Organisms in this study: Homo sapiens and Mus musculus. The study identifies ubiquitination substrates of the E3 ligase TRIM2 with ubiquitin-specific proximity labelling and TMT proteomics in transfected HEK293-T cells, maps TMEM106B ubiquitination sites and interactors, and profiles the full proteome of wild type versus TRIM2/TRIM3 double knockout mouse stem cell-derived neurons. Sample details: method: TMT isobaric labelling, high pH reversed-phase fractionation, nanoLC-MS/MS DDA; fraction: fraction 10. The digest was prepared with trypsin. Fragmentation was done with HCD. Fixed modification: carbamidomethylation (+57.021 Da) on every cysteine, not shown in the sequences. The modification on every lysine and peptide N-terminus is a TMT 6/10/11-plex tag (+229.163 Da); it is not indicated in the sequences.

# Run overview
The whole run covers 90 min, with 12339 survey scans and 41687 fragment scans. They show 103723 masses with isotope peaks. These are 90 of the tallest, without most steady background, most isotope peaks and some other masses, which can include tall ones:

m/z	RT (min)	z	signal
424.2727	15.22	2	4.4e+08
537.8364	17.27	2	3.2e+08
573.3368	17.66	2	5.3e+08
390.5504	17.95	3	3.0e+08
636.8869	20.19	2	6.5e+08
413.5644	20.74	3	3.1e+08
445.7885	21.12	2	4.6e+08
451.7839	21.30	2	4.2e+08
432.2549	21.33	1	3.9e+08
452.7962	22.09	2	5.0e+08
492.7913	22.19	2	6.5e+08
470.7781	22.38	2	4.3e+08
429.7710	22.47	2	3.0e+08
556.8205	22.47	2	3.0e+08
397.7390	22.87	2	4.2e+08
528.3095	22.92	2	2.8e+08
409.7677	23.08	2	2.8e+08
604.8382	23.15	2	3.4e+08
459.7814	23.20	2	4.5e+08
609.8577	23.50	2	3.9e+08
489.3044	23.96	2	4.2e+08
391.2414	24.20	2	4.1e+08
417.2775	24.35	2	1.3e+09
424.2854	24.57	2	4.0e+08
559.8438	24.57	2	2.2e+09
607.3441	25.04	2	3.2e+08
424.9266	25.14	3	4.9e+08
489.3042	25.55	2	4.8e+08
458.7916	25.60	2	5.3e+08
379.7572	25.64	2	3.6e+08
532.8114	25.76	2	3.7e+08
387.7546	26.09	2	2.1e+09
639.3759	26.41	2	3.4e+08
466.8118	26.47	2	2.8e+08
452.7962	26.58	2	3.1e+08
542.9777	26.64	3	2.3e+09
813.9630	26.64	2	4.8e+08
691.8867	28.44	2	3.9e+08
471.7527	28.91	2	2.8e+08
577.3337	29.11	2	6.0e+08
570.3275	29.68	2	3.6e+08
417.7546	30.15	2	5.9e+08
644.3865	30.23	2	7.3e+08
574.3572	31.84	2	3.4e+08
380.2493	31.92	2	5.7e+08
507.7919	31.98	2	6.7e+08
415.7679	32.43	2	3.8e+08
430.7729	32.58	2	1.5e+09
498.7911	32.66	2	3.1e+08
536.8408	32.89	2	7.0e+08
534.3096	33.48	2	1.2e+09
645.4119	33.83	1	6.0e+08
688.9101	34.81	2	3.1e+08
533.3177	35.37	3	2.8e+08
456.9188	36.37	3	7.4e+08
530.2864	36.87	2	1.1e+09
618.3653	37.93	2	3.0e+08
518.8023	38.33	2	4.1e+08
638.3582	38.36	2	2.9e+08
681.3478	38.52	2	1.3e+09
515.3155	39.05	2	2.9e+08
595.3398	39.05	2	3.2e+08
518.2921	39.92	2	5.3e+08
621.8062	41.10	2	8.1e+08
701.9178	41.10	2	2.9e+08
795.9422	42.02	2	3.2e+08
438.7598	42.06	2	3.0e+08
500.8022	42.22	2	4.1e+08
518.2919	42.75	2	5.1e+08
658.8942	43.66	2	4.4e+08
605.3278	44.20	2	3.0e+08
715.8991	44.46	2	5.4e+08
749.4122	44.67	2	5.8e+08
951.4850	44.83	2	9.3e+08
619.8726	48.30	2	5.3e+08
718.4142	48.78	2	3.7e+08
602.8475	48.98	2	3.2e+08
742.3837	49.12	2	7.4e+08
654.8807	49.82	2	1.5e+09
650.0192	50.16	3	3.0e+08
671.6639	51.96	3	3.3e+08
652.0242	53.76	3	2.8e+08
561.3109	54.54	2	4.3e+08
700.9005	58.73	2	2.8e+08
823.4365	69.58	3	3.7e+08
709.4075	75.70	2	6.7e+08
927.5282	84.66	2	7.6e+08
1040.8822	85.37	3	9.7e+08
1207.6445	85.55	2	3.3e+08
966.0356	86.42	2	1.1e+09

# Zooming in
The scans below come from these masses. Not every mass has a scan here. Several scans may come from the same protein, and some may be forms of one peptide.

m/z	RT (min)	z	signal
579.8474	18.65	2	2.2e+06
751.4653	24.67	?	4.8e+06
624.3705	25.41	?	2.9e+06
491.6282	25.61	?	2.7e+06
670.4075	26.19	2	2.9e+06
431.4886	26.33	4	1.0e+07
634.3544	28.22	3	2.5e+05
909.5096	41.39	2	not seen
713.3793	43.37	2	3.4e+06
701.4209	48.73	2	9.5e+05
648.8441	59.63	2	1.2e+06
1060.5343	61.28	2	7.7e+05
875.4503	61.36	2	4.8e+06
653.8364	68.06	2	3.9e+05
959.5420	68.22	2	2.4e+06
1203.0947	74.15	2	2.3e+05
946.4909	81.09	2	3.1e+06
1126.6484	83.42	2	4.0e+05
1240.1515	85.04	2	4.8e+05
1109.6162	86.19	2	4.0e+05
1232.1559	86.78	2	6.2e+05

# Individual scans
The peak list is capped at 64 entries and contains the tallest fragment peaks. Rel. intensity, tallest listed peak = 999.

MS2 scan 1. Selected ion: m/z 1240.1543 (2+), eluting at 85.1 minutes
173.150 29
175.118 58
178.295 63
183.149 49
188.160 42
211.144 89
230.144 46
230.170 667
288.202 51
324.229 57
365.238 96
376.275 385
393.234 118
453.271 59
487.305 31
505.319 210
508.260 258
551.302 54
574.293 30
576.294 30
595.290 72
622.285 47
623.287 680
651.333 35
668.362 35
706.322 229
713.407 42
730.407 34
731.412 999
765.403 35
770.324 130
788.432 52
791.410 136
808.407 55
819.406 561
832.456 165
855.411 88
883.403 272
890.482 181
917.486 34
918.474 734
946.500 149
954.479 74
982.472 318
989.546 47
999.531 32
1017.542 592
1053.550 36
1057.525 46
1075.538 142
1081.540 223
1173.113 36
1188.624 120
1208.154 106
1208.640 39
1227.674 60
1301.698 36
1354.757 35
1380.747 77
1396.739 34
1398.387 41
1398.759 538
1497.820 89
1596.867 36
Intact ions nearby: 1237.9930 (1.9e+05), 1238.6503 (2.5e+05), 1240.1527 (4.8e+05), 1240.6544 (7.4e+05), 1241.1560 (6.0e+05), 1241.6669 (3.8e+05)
Assignment: YDDM(ox)LVVPIIENTPEEK (prob. 0.99)
Identified fragments: 183.149: PI-CO internal | 211.144: PI internal | 230.170: whole tag | 324.229: PII internal | 365.238: a1 | 376.275: y1 | 393.234: b1 | 453.271: PIIE internal | 487.305: y2-H2O | 505.319: y2 | 508.260: b2 | 595.290: a3 | 623.287: b3 | 668.362: PIIENT internal | 706.322: b4-CH4SO | 713.407: y4-H2O | 731.412: y4 | 770.324: b4 | 819.406: b5-CH4SO | 832.456: y5 | 855.411: a5 | 883.403: b5 | 918.474: b6-CH4SO | 946.500: y6 | 954.479: a6 | 982.472: b6 | 1017.542: b7-CH4SO | 1053.550: a7 | 1057.525: y7-H2O | 1075.538: y7 | 1081.540: b7 | 1188.624: y8 | 1208.154: precursor-CH4SO^2+ | 1227.674: b9-CH4SO | 1301.698: y9 | 1380.747: y10-H2O | 1398.759: y10 | 1497.820: y11

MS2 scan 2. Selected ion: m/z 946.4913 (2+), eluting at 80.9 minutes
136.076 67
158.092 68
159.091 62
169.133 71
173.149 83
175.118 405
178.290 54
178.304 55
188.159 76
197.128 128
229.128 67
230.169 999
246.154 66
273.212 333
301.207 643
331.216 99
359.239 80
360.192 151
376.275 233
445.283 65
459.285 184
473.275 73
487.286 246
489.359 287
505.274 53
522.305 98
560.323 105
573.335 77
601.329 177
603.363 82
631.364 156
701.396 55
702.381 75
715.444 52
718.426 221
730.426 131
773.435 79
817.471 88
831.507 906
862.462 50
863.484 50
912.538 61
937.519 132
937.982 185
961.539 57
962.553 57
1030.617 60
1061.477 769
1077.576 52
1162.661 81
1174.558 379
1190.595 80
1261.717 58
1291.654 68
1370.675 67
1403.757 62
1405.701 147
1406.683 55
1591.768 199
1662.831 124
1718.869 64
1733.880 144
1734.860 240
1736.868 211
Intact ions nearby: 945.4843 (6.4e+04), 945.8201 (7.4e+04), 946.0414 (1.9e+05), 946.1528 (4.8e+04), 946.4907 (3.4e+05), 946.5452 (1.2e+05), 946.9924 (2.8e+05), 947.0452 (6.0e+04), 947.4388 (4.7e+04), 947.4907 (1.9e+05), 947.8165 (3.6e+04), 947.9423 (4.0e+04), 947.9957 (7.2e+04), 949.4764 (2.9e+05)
Assignment: AWNTEDDLPVYLAR (prob. 0.99)
Identified fragments: 136.076: immonium Y | 158.092: y1-NH3 | 159.091: immonium W | 169.133: PV-CO internal | 175.118: y1 | 197.128: PV internal | 229.128: y2-NH3 | 230.169: whole tag | 246.154: y2 | 273.212: a1 | 301.207: b1 | 359.239: y3 | 360.192: PVY internal | 459.285: a2 | 473.275: LPVY internal | 487.286: b2 | 505.274: y4-NH3 | 522.305: y4 | 573.335: a3 | 601.329: b3 | 701.396: y6-NH3 | 702.381: b4 | 718.426: y6 | 831.507: y7 | 937.982: precursor-NH3^2+ | 1061.477: b7 | 1174.558: b8 | 1190.595: y10 | 1291.654: y11 | 1370.675: b10 | 1405.701: y12 | 1591.768: y13

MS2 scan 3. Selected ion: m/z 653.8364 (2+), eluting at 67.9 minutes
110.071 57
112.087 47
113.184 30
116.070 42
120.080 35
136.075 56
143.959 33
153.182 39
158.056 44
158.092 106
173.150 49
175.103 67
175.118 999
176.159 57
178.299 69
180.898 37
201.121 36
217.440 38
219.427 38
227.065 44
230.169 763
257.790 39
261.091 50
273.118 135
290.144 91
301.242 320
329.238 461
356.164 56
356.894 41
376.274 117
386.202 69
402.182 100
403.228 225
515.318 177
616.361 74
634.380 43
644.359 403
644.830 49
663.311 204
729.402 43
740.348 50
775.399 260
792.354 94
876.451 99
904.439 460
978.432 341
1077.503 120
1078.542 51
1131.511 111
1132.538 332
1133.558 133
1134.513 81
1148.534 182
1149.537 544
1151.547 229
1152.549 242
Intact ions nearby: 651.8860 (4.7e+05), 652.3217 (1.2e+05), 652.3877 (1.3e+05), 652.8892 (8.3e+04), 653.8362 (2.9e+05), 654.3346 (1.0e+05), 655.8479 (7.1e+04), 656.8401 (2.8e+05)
Assignment: VWEMELDR (prob. 0.99)
Identified fragments: 112.087: immonium R-NH3 | 158.092: y1-NH3 | 175.118: y1 | 230.169: whole tag | 261.091: EM internal | 273.118: y2-NH3 | 290.144: y2 | 301.242: a1 | 329.238: b1 | 386.202: y3-NH3 | 403.228: y3 | 515.318: b2 | 616.361: a3 | 644.359: b3 | 644.830: precursor-H2O^2+ | 663.311: y5 | 775.399: b4 | 792.354: y6 | 876.451: a5 | 904.439: b5 | 978.432: y7

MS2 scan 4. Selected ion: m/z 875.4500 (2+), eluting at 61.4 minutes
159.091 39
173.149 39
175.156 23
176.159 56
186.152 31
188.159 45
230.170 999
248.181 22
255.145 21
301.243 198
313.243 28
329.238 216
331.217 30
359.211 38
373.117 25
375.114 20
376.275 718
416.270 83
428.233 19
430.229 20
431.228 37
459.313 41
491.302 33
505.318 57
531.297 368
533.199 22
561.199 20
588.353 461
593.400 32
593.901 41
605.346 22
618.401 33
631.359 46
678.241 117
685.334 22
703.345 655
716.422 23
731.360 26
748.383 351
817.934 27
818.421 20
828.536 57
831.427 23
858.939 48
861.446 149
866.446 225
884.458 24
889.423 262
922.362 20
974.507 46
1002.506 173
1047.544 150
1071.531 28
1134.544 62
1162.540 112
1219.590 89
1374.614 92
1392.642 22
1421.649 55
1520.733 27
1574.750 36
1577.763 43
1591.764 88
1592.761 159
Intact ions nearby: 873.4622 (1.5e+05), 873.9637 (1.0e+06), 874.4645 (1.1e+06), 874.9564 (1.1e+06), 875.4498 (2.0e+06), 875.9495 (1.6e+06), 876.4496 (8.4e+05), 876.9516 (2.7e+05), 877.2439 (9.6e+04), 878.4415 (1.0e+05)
Assignment: VSDGDWICPDK (prob. 0.99)
Identified fragments: 159.091: immonium W | 230.170: whole tag | 301.243: a1 | 329.238: b1 | 373.117: CPD internal | 375.114: SDGD internal | 376.275: y1 | 416.270: b2 | 491.302: y2 | 531.297: b3 | 588.353: y3 | 685.334: b5-H2O | 703.345: b5 | 731.360: y4-NH3 | 748.383: y4 | 866.446: precursor-H2O^2+ | 889.423: b6 | 974.507: a7 | 1002.506: b7 | 1047.544: y6 | 1134.544: a8 | 1162.540: b8 | 1219.590: y8 | 1374.614: b10 | 1421.649: y10

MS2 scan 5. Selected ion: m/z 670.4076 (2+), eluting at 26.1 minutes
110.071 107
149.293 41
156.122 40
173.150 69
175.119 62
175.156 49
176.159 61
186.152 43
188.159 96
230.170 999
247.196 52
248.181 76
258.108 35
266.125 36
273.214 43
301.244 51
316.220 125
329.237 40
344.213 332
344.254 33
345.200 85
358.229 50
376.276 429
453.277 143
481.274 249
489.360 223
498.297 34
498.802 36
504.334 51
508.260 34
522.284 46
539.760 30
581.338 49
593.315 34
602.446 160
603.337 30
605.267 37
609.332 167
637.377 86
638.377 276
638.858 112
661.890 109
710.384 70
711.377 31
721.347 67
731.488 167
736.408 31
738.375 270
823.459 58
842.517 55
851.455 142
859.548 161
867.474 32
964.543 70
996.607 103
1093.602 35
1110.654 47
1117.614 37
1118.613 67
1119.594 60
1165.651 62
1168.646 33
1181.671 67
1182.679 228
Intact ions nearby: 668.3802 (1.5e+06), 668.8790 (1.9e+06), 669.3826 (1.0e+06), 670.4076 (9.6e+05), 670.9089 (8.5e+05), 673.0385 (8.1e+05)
Assignment: NHQEILK (prob. 0.99)
Identified fragments: 110.071: immonium H | 230.170: whole tag | 258.108: QE internal | 266.125: HQ internal | 316.220: a1 | 344.213: b1 | 376.276: y1 | 453.277: a2 | 481.274: b2 | 489.360: y2 | 498.802: y6^2+ | 581.338: a3 | 602.446: y3 | 609.332: b3 | 661.890: precursor-NH3^2+ | 710.384: a4 | 721.347: b4-NH3 | 731.488: y4 | 738.375: b4 | 823.459: a5 | 842.517: y5-NH3 | 851.455: b5 | 859.548: y5 | 964.543: b6 | 996.607: y6

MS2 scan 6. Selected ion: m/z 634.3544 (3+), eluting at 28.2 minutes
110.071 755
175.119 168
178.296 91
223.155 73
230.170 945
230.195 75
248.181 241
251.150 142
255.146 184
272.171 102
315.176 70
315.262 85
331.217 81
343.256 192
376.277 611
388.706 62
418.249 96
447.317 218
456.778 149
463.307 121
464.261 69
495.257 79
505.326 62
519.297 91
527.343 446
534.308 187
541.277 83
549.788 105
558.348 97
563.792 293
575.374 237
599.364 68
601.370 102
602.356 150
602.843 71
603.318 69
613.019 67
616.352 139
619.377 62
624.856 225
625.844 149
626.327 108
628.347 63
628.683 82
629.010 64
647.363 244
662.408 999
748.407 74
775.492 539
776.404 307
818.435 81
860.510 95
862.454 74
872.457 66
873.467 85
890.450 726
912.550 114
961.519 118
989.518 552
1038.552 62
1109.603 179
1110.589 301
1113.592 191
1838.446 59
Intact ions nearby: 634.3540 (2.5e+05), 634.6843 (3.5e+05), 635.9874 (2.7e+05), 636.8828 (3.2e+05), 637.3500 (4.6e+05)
Assignment: TSTQENVHLSQAK (prob. 0.99)
Identified fragments: 110.071: immonium H | 223.155: HL-CO internal | 230.170: whole tag | 251.150: HL internal | 331.217: b1 | 376.277: y1 | 418.249: b2 | 447.317: y2 | 456.778: y6^2+ | 464.261: NVHL internal | 519.297: b3 | 558.348: y3-NH3 | 563.792: b8^2+ | 575.374: y3 | 628.347: precursor-H2O^3+ | 628.683: precursor-NH3^3+ | 647.363: b4 | 662.408: y4 | 748.407: a5 | 775.492: y5 | 776.404: b5 | 862.454: a6 | 890.450: b6 | 912.550: y6 | 961.519: a7 | 989.518: b7

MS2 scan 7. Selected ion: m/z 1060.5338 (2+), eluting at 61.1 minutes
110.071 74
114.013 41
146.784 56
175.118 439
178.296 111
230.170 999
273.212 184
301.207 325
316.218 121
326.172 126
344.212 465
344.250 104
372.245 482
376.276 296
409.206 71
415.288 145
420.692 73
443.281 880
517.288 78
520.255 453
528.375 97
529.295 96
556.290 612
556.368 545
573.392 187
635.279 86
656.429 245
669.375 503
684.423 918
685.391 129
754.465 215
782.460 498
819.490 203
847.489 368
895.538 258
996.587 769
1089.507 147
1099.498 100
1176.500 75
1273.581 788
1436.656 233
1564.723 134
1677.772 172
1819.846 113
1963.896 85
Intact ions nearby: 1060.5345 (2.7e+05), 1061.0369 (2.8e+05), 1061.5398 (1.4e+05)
Assignment: AAALQYPSPSAAQDMVDR (prob. 0.99)
Identified fragments: 175.118: y1 | 230.170: whole tag | 273.212: a1 | 301.207: b1 | 344.250: a2 | 372.245: b2 | 415.288: a3 | 443.281: b3 | 520.255: y4 | 528.375: a4 | 556.368: b4 | 635.279: y5 | 656.429: a5 | 684.423: b5 | 819.490: a6 | 847.489: b6 | 1089.507: y10 | 1273.581: y12 | 1436.656: y13 | 1564.723: y14 | 1677.772: y15 | 1819.846: y17

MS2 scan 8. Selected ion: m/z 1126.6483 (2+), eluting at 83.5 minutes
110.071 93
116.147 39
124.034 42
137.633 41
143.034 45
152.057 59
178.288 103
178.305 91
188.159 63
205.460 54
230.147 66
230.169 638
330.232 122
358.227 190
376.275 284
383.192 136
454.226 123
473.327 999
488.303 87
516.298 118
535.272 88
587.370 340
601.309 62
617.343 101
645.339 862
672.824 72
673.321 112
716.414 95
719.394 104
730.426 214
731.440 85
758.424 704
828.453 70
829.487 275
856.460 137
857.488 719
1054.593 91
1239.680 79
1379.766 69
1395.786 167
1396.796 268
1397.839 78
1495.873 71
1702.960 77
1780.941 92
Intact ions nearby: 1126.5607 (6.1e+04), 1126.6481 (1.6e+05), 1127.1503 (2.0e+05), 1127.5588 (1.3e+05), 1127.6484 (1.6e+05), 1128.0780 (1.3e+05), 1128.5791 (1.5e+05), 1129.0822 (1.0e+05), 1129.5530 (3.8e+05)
Assignment: QGTEIVPVGEALLENPK (prob. 0.99)
Identified fragments: 230.169: whole tag | 330.232: a1 | 358.227: b1 | 376.275: y1 | 383.192: PVGE internal | 454.226: LENP internal | 473.327: y2 | 488.303: a3 | 516.298: b3 | 587.370: y3 | 617.343: a4 | 645.339: b4 | 716.414: y4 | 730.426: a5 | 758.424: b5 | 829.487: y5 | 857.488: b6 | 1239.680: b10 | 1395.786: y11 | 1396.796: y11 13C

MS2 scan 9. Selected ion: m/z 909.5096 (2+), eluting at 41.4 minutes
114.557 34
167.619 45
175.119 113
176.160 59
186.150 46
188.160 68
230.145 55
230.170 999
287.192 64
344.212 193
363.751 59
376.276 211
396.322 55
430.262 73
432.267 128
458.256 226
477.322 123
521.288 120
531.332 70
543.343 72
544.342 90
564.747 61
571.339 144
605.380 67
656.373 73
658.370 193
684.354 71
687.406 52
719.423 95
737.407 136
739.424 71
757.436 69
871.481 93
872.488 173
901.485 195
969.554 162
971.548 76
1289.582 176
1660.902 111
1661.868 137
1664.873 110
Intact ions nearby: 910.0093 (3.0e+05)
Assignment: NNLSVNVENQTK (prob. 0.99)
Identified fragments: 230.170: whole tag | 344.212: b1 | 376.276: y1 | 430.262: a2 | 458.256: b2 | 477.322: y2 | 543.343: a3 | 571.339: b3 | 605.380: y3 | 658.370: b4 | 719.423: y4 | 739.424: b5-H2O | 757.436: b5 | 871.481: b6

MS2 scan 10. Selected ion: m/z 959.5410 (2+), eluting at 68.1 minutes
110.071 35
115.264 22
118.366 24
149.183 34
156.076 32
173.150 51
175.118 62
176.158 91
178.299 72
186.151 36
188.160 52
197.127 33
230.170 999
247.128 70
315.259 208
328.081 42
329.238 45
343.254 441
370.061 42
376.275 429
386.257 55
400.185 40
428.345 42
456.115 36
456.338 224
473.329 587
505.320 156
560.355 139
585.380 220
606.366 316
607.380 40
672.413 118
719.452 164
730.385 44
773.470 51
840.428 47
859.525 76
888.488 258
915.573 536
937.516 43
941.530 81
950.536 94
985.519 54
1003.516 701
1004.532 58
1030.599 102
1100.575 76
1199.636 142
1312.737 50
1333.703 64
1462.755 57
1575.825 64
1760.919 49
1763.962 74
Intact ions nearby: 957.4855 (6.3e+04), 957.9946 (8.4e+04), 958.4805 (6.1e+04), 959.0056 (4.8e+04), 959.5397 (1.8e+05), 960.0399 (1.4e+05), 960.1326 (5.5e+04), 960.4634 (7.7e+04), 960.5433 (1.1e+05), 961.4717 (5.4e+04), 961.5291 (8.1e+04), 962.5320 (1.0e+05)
Assignment: LLESTDDPVITEK (prob. 0.99)
Identified fragments: 197.127: PV internal | 230.170: whole tag | 315.259: a1 | 343.254: b1 | 376.275: y1 | 428.345: a2 | 456.338: b2 | 505.320: y2 | 585.380: b3 | 606.366: y3 | 672.413: b4 | 719.452: y4 | 888.488: b6 | 915.573: y6 | 950.536: precursor-H2O^2+ | 1003.516: b7 | 1030.599: y7 | 1100.575: b8 | 1199.636: b9 | 1333.703: y10 | 1462.755: y11 | 1575.825: y12

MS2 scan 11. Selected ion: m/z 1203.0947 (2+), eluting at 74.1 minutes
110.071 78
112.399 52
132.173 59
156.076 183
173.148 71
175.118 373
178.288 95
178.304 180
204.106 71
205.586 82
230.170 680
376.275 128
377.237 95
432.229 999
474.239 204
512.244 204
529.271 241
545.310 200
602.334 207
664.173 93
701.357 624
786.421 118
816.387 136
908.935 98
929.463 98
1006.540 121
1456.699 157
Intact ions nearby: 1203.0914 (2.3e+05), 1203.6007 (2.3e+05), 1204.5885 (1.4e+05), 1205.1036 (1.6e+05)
Assignment: SDLGPSYGGWQVLDATPQER (prob. 0.99)
Identified fragments: 175.118: y1 | 230.170: whole tag | 432.229: b2 | 512.244: y4-NH3 | 529.271: y4 | 545.310: b3 | 602.334: b4 | 701.357: y6 | 786.421: b6 | 816.387: y7 | 929.463: y8 | 1456.699: y13

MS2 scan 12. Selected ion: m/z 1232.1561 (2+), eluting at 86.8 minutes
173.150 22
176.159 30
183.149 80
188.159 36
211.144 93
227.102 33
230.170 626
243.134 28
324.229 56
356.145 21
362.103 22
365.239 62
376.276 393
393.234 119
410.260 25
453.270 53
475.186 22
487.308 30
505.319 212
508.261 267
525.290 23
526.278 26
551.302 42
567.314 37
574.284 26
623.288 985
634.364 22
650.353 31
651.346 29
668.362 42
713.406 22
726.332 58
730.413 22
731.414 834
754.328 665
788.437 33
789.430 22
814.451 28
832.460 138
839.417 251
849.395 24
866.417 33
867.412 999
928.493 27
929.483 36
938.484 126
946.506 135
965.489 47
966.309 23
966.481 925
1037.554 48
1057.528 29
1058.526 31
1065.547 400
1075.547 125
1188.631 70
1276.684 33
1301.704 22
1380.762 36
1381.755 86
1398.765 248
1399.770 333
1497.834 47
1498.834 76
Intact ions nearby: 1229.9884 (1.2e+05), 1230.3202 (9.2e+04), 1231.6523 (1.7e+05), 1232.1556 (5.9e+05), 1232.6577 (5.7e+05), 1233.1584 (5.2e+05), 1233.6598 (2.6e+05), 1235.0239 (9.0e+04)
Relative to scan 1, the neutral mass is about 16.00 Da lighter. Recurring here: that scan's y4, y5, y6, y7, y8, y9, y10 and y11. Moved by the same mass: scan 1's b4 to 754.328, b5 to 867.412, b6 to 966.481, b7 to 1065.547.
Assignment: YDDMLVVPIIENTPEEK (prob. 0.99)
Identified fragments: 183.149: PI-CO internal | 211.144: PI internal | 227.102: PE internal | 230.170: whole tag | 243.134: IE internal | 324.229: PII internal | 356.145: PEE internal | 362.103: DDM internal | 365.239: a1 | 376.276: y1 | 393.234: b1 | 453.270: PIIE internal | 475.186: DDML internal | 487.308: y2-H2O | 505.319: y2 | 508.261: b2 | 567.314: PIIEN internal | 623.288: b3 | 634.364: y3 | 668.362: PIIENT internal | 713.406: y4-H2O | 726.332: a4 | 731.414: y4 | 754.328: b4 | 814.451: y5-H2O | 832.460: y5 | 839.417: a5 | 849.395: b5-H2O | 867.412: b5 | 928.493: y6-H2O | 929.483: y6-NH3 | 938.484: a6 | 946.506: y6 | 966.481: b6 | 1037.554: a7 | 1057.528: y7-H2O | 1058.526: y7-NH3 | 1065.547: b7 | 1075.547: y7 | 1188.631: y8 | 1301.704: y9 | 1380.762: y10-H2O | 1398.765: y10 | 1399.770: y10 13C | 1497.834: y11 | 1498.834: y11 13C

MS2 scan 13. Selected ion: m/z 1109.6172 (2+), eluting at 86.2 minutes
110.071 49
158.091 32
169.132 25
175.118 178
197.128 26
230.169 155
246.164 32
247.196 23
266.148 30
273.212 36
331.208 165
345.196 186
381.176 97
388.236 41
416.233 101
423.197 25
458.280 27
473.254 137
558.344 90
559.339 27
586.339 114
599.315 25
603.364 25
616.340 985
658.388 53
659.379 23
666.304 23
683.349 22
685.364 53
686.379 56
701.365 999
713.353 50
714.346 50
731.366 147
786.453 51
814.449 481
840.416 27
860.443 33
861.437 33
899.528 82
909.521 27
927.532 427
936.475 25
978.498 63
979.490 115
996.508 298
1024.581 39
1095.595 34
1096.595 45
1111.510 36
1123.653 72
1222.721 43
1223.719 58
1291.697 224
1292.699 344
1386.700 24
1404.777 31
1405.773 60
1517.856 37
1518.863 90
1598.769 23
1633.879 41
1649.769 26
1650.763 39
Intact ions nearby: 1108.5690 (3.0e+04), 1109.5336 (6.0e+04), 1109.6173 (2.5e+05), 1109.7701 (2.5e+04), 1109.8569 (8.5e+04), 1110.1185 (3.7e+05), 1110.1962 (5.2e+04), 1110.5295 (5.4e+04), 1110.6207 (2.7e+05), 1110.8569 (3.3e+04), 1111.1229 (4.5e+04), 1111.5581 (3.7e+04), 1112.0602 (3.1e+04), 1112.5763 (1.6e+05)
Assignment: DAGLDLLPVVPPAN(deam)GVEGVR (prob. 0.99)
Identified fragments: 158.091: y1-NH3 | 169.132: PV-CO internal | 175.118: y1 | 197.128: PV internal | 230.169: whole tag | 266.148: PPA internal | 331.208: y3 | 345.196: b1 | 381.176: PPAN(deam) internal | 388.236: a2 | 416.233: b2 | 473.254: b3 | 558.344: a4 | 586.339: b4 | 599.315: y6-NH3 | 616.340: y6 | 683.349: b5-H2O | 701.365: b5 | 713.353: y7-H2O | 714.346: y7-NH3 | 731.366: y7 | 786.453: a6 | 814.449: b6 | 909.521: b7-H2O | 927.532: b7 | 978.498: y10-H2O | 979.490: y10-NH3 | 996.508: y10 | 1024.581: b8 | 1123.653: b9 | 1222.721: b10 | 1223.719: b10 13C | 1291.697: y13 | 1292.699: y13 13C | 1404.777: y14 | 1517.856: y15

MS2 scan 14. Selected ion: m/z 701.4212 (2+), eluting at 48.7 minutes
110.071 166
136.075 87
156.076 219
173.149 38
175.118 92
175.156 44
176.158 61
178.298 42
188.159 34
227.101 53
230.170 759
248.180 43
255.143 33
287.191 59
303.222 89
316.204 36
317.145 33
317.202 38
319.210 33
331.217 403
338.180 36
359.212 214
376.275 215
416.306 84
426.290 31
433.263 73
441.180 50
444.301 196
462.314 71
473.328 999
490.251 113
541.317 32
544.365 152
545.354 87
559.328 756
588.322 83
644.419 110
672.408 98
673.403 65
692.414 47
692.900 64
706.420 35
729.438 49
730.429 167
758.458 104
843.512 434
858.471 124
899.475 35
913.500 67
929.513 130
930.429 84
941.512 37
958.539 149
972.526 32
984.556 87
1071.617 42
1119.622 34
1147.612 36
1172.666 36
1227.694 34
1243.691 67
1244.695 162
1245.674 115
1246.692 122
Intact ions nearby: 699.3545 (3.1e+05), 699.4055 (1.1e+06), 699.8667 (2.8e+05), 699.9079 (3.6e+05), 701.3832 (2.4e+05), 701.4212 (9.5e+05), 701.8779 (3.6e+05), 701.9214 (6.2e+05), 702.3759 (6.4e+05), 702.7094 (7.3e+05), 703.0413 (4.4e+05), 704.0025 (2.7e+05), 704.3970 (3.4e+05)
Assignment: TIDIGEAPK (prob. 0.99)
Identified fragments: 230.170: whole tag | 303.222: a1 | 331.217: b1 | 376.275: y1 | 416.306: a2 | 426.290: b2-H2O | 444.301: b2 | 473.328: y2 | 541.317: b3-H2O | 544.365: y3 | 559.328: b3 | 644.419: a4 | 672.408: b4 | 673.403: y4 | 692.414: precursor-H2O^2+ | 729.438: b5 | 730.429: y5 | 843.512: y6 | 858.471: b6 | 929.513: b7 | 941.512: y7-NH3 | 958.539: y7 | 1071.617: y8

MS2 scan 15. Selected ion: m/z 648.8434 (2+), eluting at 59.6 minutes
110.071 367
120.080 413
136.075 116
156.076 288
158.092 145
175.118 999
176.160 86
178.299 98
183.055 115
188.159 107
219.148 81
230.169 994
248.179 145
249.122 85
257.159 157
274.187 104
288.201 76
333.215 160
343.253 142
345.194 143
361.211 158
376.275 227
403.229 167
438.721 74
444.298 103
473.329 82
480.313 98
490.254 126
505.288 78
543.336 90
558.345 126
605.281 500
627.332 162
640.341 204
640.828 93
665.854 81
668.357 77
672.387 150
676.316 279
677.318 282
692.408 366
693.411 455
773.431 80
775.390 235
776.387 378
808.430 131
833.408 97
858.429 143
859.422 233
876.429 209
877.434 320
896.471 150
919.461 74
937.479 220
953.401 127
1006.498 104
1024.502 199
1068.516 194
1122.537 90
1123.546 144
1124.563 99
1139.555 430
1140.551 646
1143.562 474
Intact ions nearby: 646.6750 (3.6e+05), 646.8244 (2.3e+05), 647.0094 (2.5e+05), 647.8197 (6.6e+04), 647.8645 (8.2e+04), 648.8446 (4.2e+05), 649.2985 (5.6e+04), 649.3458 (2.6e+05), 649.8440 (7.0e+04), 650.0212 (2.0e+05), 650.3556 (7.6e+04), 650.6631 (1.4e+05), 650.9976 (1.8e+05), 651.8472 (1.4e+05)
Assignment: MEDAVTFVR (prob. 0.99)
Identified fragments: 120.080: immonium F | 158.092: y1-NH3 | 175.118: y1 | 230.169: whole tag | 257.159: y2-NH3 | 274.187: y2 | 333.215: a1 | 361.211: b1 | 490.254: b2 | 605.281: b3 | 676.316: b4 | 692.408: y6 | 775.390: b5 | 858.429: b6-H2O | 876.429: b6 | 919.461: y8-NH3

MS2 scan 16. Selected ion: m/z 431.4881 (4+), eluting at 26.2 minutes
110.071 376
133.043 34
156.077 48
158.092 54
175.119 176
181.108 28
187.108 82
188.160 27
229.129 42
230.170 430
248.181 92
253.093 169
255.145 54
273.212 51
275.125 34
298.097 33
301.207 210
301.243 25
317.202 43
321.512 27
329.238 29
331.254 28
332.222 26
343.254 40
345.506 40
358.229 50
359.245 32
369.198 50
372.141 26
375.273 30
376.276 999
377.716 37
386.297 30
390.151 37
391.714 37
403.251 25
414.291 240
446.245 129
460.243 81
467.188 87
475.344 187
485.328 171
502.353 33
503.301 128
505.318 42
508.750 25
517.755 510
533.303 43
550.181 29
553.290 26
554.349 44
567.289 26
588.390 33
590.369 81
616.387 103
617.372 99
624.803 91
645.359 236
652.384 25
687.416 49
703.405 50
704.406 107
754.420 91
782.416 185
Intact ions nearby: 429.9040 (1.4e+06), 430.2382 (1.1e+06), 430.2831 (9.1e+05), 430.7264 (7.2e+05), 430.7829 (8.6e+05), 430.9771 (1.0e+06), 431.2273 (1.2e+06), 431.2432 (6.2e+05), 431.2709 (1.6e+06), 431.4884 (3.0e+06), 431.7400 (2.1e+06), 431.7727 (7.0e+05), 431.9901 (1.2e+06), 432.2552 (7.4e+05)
Assignment: ALACHHDVDVK (prob. 0.99)
Identified fragments: 110.071: immonium H | 133.043: immonium C(cam) | 230.170: whole tag | 253.093: HD internal | 273.212: a1 | 275.125: HH internal | 298.097: CH internal | 301.207: b1 | 345.506: b7^3+ | 359.245: y1-NH3 | 376.276: y1 | 386.297: a2 | 390.151: HHD internal | 391.714: b5^2+ | 414.291: b2 | 460.243: b6^2+ | 467.188: HDVD internal | 475.344: y2 | 485.328: b3 | 508.750: b7-H2O^2+ | 517.755: b7^2+ | 550.181: CHHD internal | 567.289: b8^2+ | 590.369: y3 | 624.803: b9^2+ | 645.359: b4 | 754.420: a5 | 782.416: b5

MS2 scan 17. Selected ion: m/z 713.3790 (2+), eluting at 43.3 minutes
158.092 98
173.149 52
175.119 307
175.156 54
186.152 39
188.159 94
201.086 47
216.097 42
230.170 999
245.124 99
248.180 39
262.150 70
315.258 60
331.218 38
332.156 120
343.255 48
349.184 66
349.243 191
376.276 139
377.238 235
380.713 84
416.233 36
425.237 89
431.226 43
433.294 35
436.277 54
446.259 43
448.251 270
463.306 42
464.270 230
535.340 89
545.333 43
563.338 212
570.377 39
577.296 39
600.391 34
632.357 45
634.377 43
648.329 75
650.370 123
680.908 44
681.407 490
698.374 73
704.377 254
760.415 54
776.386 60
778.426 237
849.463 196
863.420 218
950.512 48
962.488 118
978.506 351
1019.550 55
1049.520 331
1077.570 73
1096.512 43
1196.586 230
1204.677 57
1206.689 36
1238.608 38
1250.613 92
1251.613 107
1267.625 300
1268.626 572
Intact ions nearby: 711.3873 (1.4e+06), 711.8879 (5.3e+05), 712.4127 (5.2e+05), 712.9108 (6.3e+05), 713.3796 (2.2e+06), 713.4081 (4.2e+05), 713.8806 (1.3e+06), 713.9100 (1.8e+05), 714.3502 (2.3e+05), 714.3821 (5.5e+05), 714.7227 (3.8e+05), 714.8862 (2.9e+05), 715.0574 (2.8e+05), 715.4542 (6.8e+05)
Assignment: FSVSQAEVSSR (prob. 0.99)
Identified fragments: 158.092: y1-NH3 | 175.119: y1 | 201.086: AE internal | 216.097: SQ internal | 230.170: whole tag | 245.124: y2-NH3 | 262.150: y2 | 332.156: y3-NH3 | 349.184: y3 | 349.243: a1 | 377.238: b1 | 431.226: y4-NH3 | 436.277: a2 | 446.259: b2-H2O | 448.251: y4 | 464.270: b2 | 535.340: a3 | 545.333: b3-H2O | 563.338: b3 | 577.296: y5 | 632.357: b4-H2O | 648.329: y6 | 650.370: b4 | 704.377: precursor-H2O^2+ | 760.415: b5-H2O | 776.386: y7 | 778.426: b5 | 849.463: b6 | 863.420: y8 | 950.512: a7 | 962.488: y9 | 978.506: b7 | 1049.520: y10 | 1077.570: b8

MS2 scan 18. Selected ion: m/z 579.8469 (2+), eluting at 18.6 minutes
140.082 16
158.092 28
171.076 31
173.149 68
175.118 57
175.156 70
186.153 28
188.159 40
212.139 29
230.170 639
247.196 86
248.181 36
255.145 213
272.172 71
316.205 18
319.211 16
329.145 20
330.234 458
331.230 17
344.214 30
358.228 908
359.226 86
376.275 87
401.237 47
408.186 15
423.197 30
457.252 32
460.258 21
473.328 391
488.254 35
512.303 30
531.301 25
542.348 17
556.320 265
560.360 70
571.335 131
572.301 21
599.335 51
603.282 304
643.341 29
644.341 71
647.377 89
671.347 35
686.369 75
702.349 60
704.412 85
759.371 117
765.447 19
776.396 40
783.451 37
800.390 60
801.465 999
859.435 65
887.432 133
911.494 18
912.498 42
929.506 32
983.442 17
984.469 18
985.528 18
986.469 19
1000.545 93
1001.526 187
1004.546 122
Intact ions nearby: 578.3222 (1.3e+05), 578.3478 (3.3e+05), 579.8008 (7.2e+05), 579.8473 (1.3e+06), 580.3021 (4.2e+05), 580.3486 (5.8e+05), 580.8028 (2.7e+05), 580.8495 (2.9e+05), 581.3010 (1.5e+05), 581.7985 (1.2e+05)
Assignment: QPGSSPK (prob. 0.85)
Identified fragments: 230.170: whole tag | 329.145: PGSS internal | 330.234: a1 | 358.228: b1 | 376.275: y1 | 401.237: y6^2+ | 473.328: y2 | 512.303: b3 | 542.348: y3-H2O | 560.360: y3 | 571.335: precursor-NH3^2+ | 599.335: b4 | 686.369: b5 | 704.412: y5 | 783.451: y6-H2O | 801.465: y6
Likely co-fragmented peptide: EEDVGQPR (2+), giving 175.118: y1 | 272.172: y2 | 457.252: y4 | 488.254: b2 | 556.320: y5 | 603.282: b3 | 671.347: y6 | 702.349: b4 | 759.371: b5 | 800.390: y7 | 887.432: b6

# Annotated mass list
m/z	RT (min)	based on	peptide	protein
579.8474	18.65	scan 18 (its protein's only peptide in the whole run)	QPGSSPK	Tsku (rests on one peptide)
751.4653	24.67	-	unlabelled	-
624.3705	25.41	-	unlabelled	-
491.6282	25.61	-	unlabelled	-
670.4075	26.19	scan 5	NHQEILK	Rnf214 (or a close relative)
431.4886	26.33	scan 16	ALACHHDVDVK	Armc10
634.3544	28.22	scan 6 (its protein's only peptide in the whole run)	TSTQENVHLSQAK	Mboat2 (rests on one peptide)
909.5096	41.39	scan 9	NNLSVNVENQTK	Armc10
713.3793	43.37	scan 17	FSVSQAEVSSR	Abcf1
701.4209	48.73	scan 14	TIDIGEAPK	Tmed2
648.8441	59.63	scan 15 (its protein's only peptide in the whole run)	MEDAVTFVR	Fastkd2 (rests on one peptide)
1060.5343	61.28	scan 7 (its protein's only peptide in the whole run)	AAALQYPSPSAAQDMVDR	Bcar1 (rests on one peptide)
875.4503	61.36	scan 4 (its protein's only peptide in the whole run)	VSDGDWICPDK	Zranb2 (rests on one peptide)
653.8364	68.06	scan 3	VWEMELDR	Rnf214
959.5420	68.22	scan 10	LLESTDDPVITEK	Armc10
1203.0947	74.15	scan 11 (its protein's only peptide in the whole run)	SDLGPSYGGWQVLDATPQER	TGM3 (rests on one peptide)
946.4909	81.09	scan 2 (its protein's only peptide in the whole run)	AWNTEDDLPVYLAR	Crmp1 (rests on one peptide)
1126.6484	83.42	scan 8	QGTEIVPVGEALLENPK	Stk35 (or a close relative)
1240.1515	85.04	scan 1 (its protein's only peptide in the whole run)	YDDM(ox)LVVPIIENTPEEK	Apip (rests on one peptide)
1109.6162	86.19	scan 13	DAGLDLLPVVPPAN(deam)GVEGVR	Rnf214
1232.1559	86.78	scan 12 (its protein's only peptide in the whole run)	YDDMLVVPIIENTPEEK	Apip (rests on one peptide)

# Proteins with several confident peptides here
- Scans 3, 5 and 13: 3 peptides of RING finger protein 214 (Rnf214, Q8BFU3). These scans cover residues 166-185, 271-277 and 322-329 of its 668 residues. 1 of the peptides could also come from a close relative.
- Scans 9, 10 and 16: 3 peptides of Armadillo repeat-containing protein 10 (Armc10, Q9D0L7). These scans cover residues 67-79, 126-137 and 286-296 of its 306 residues.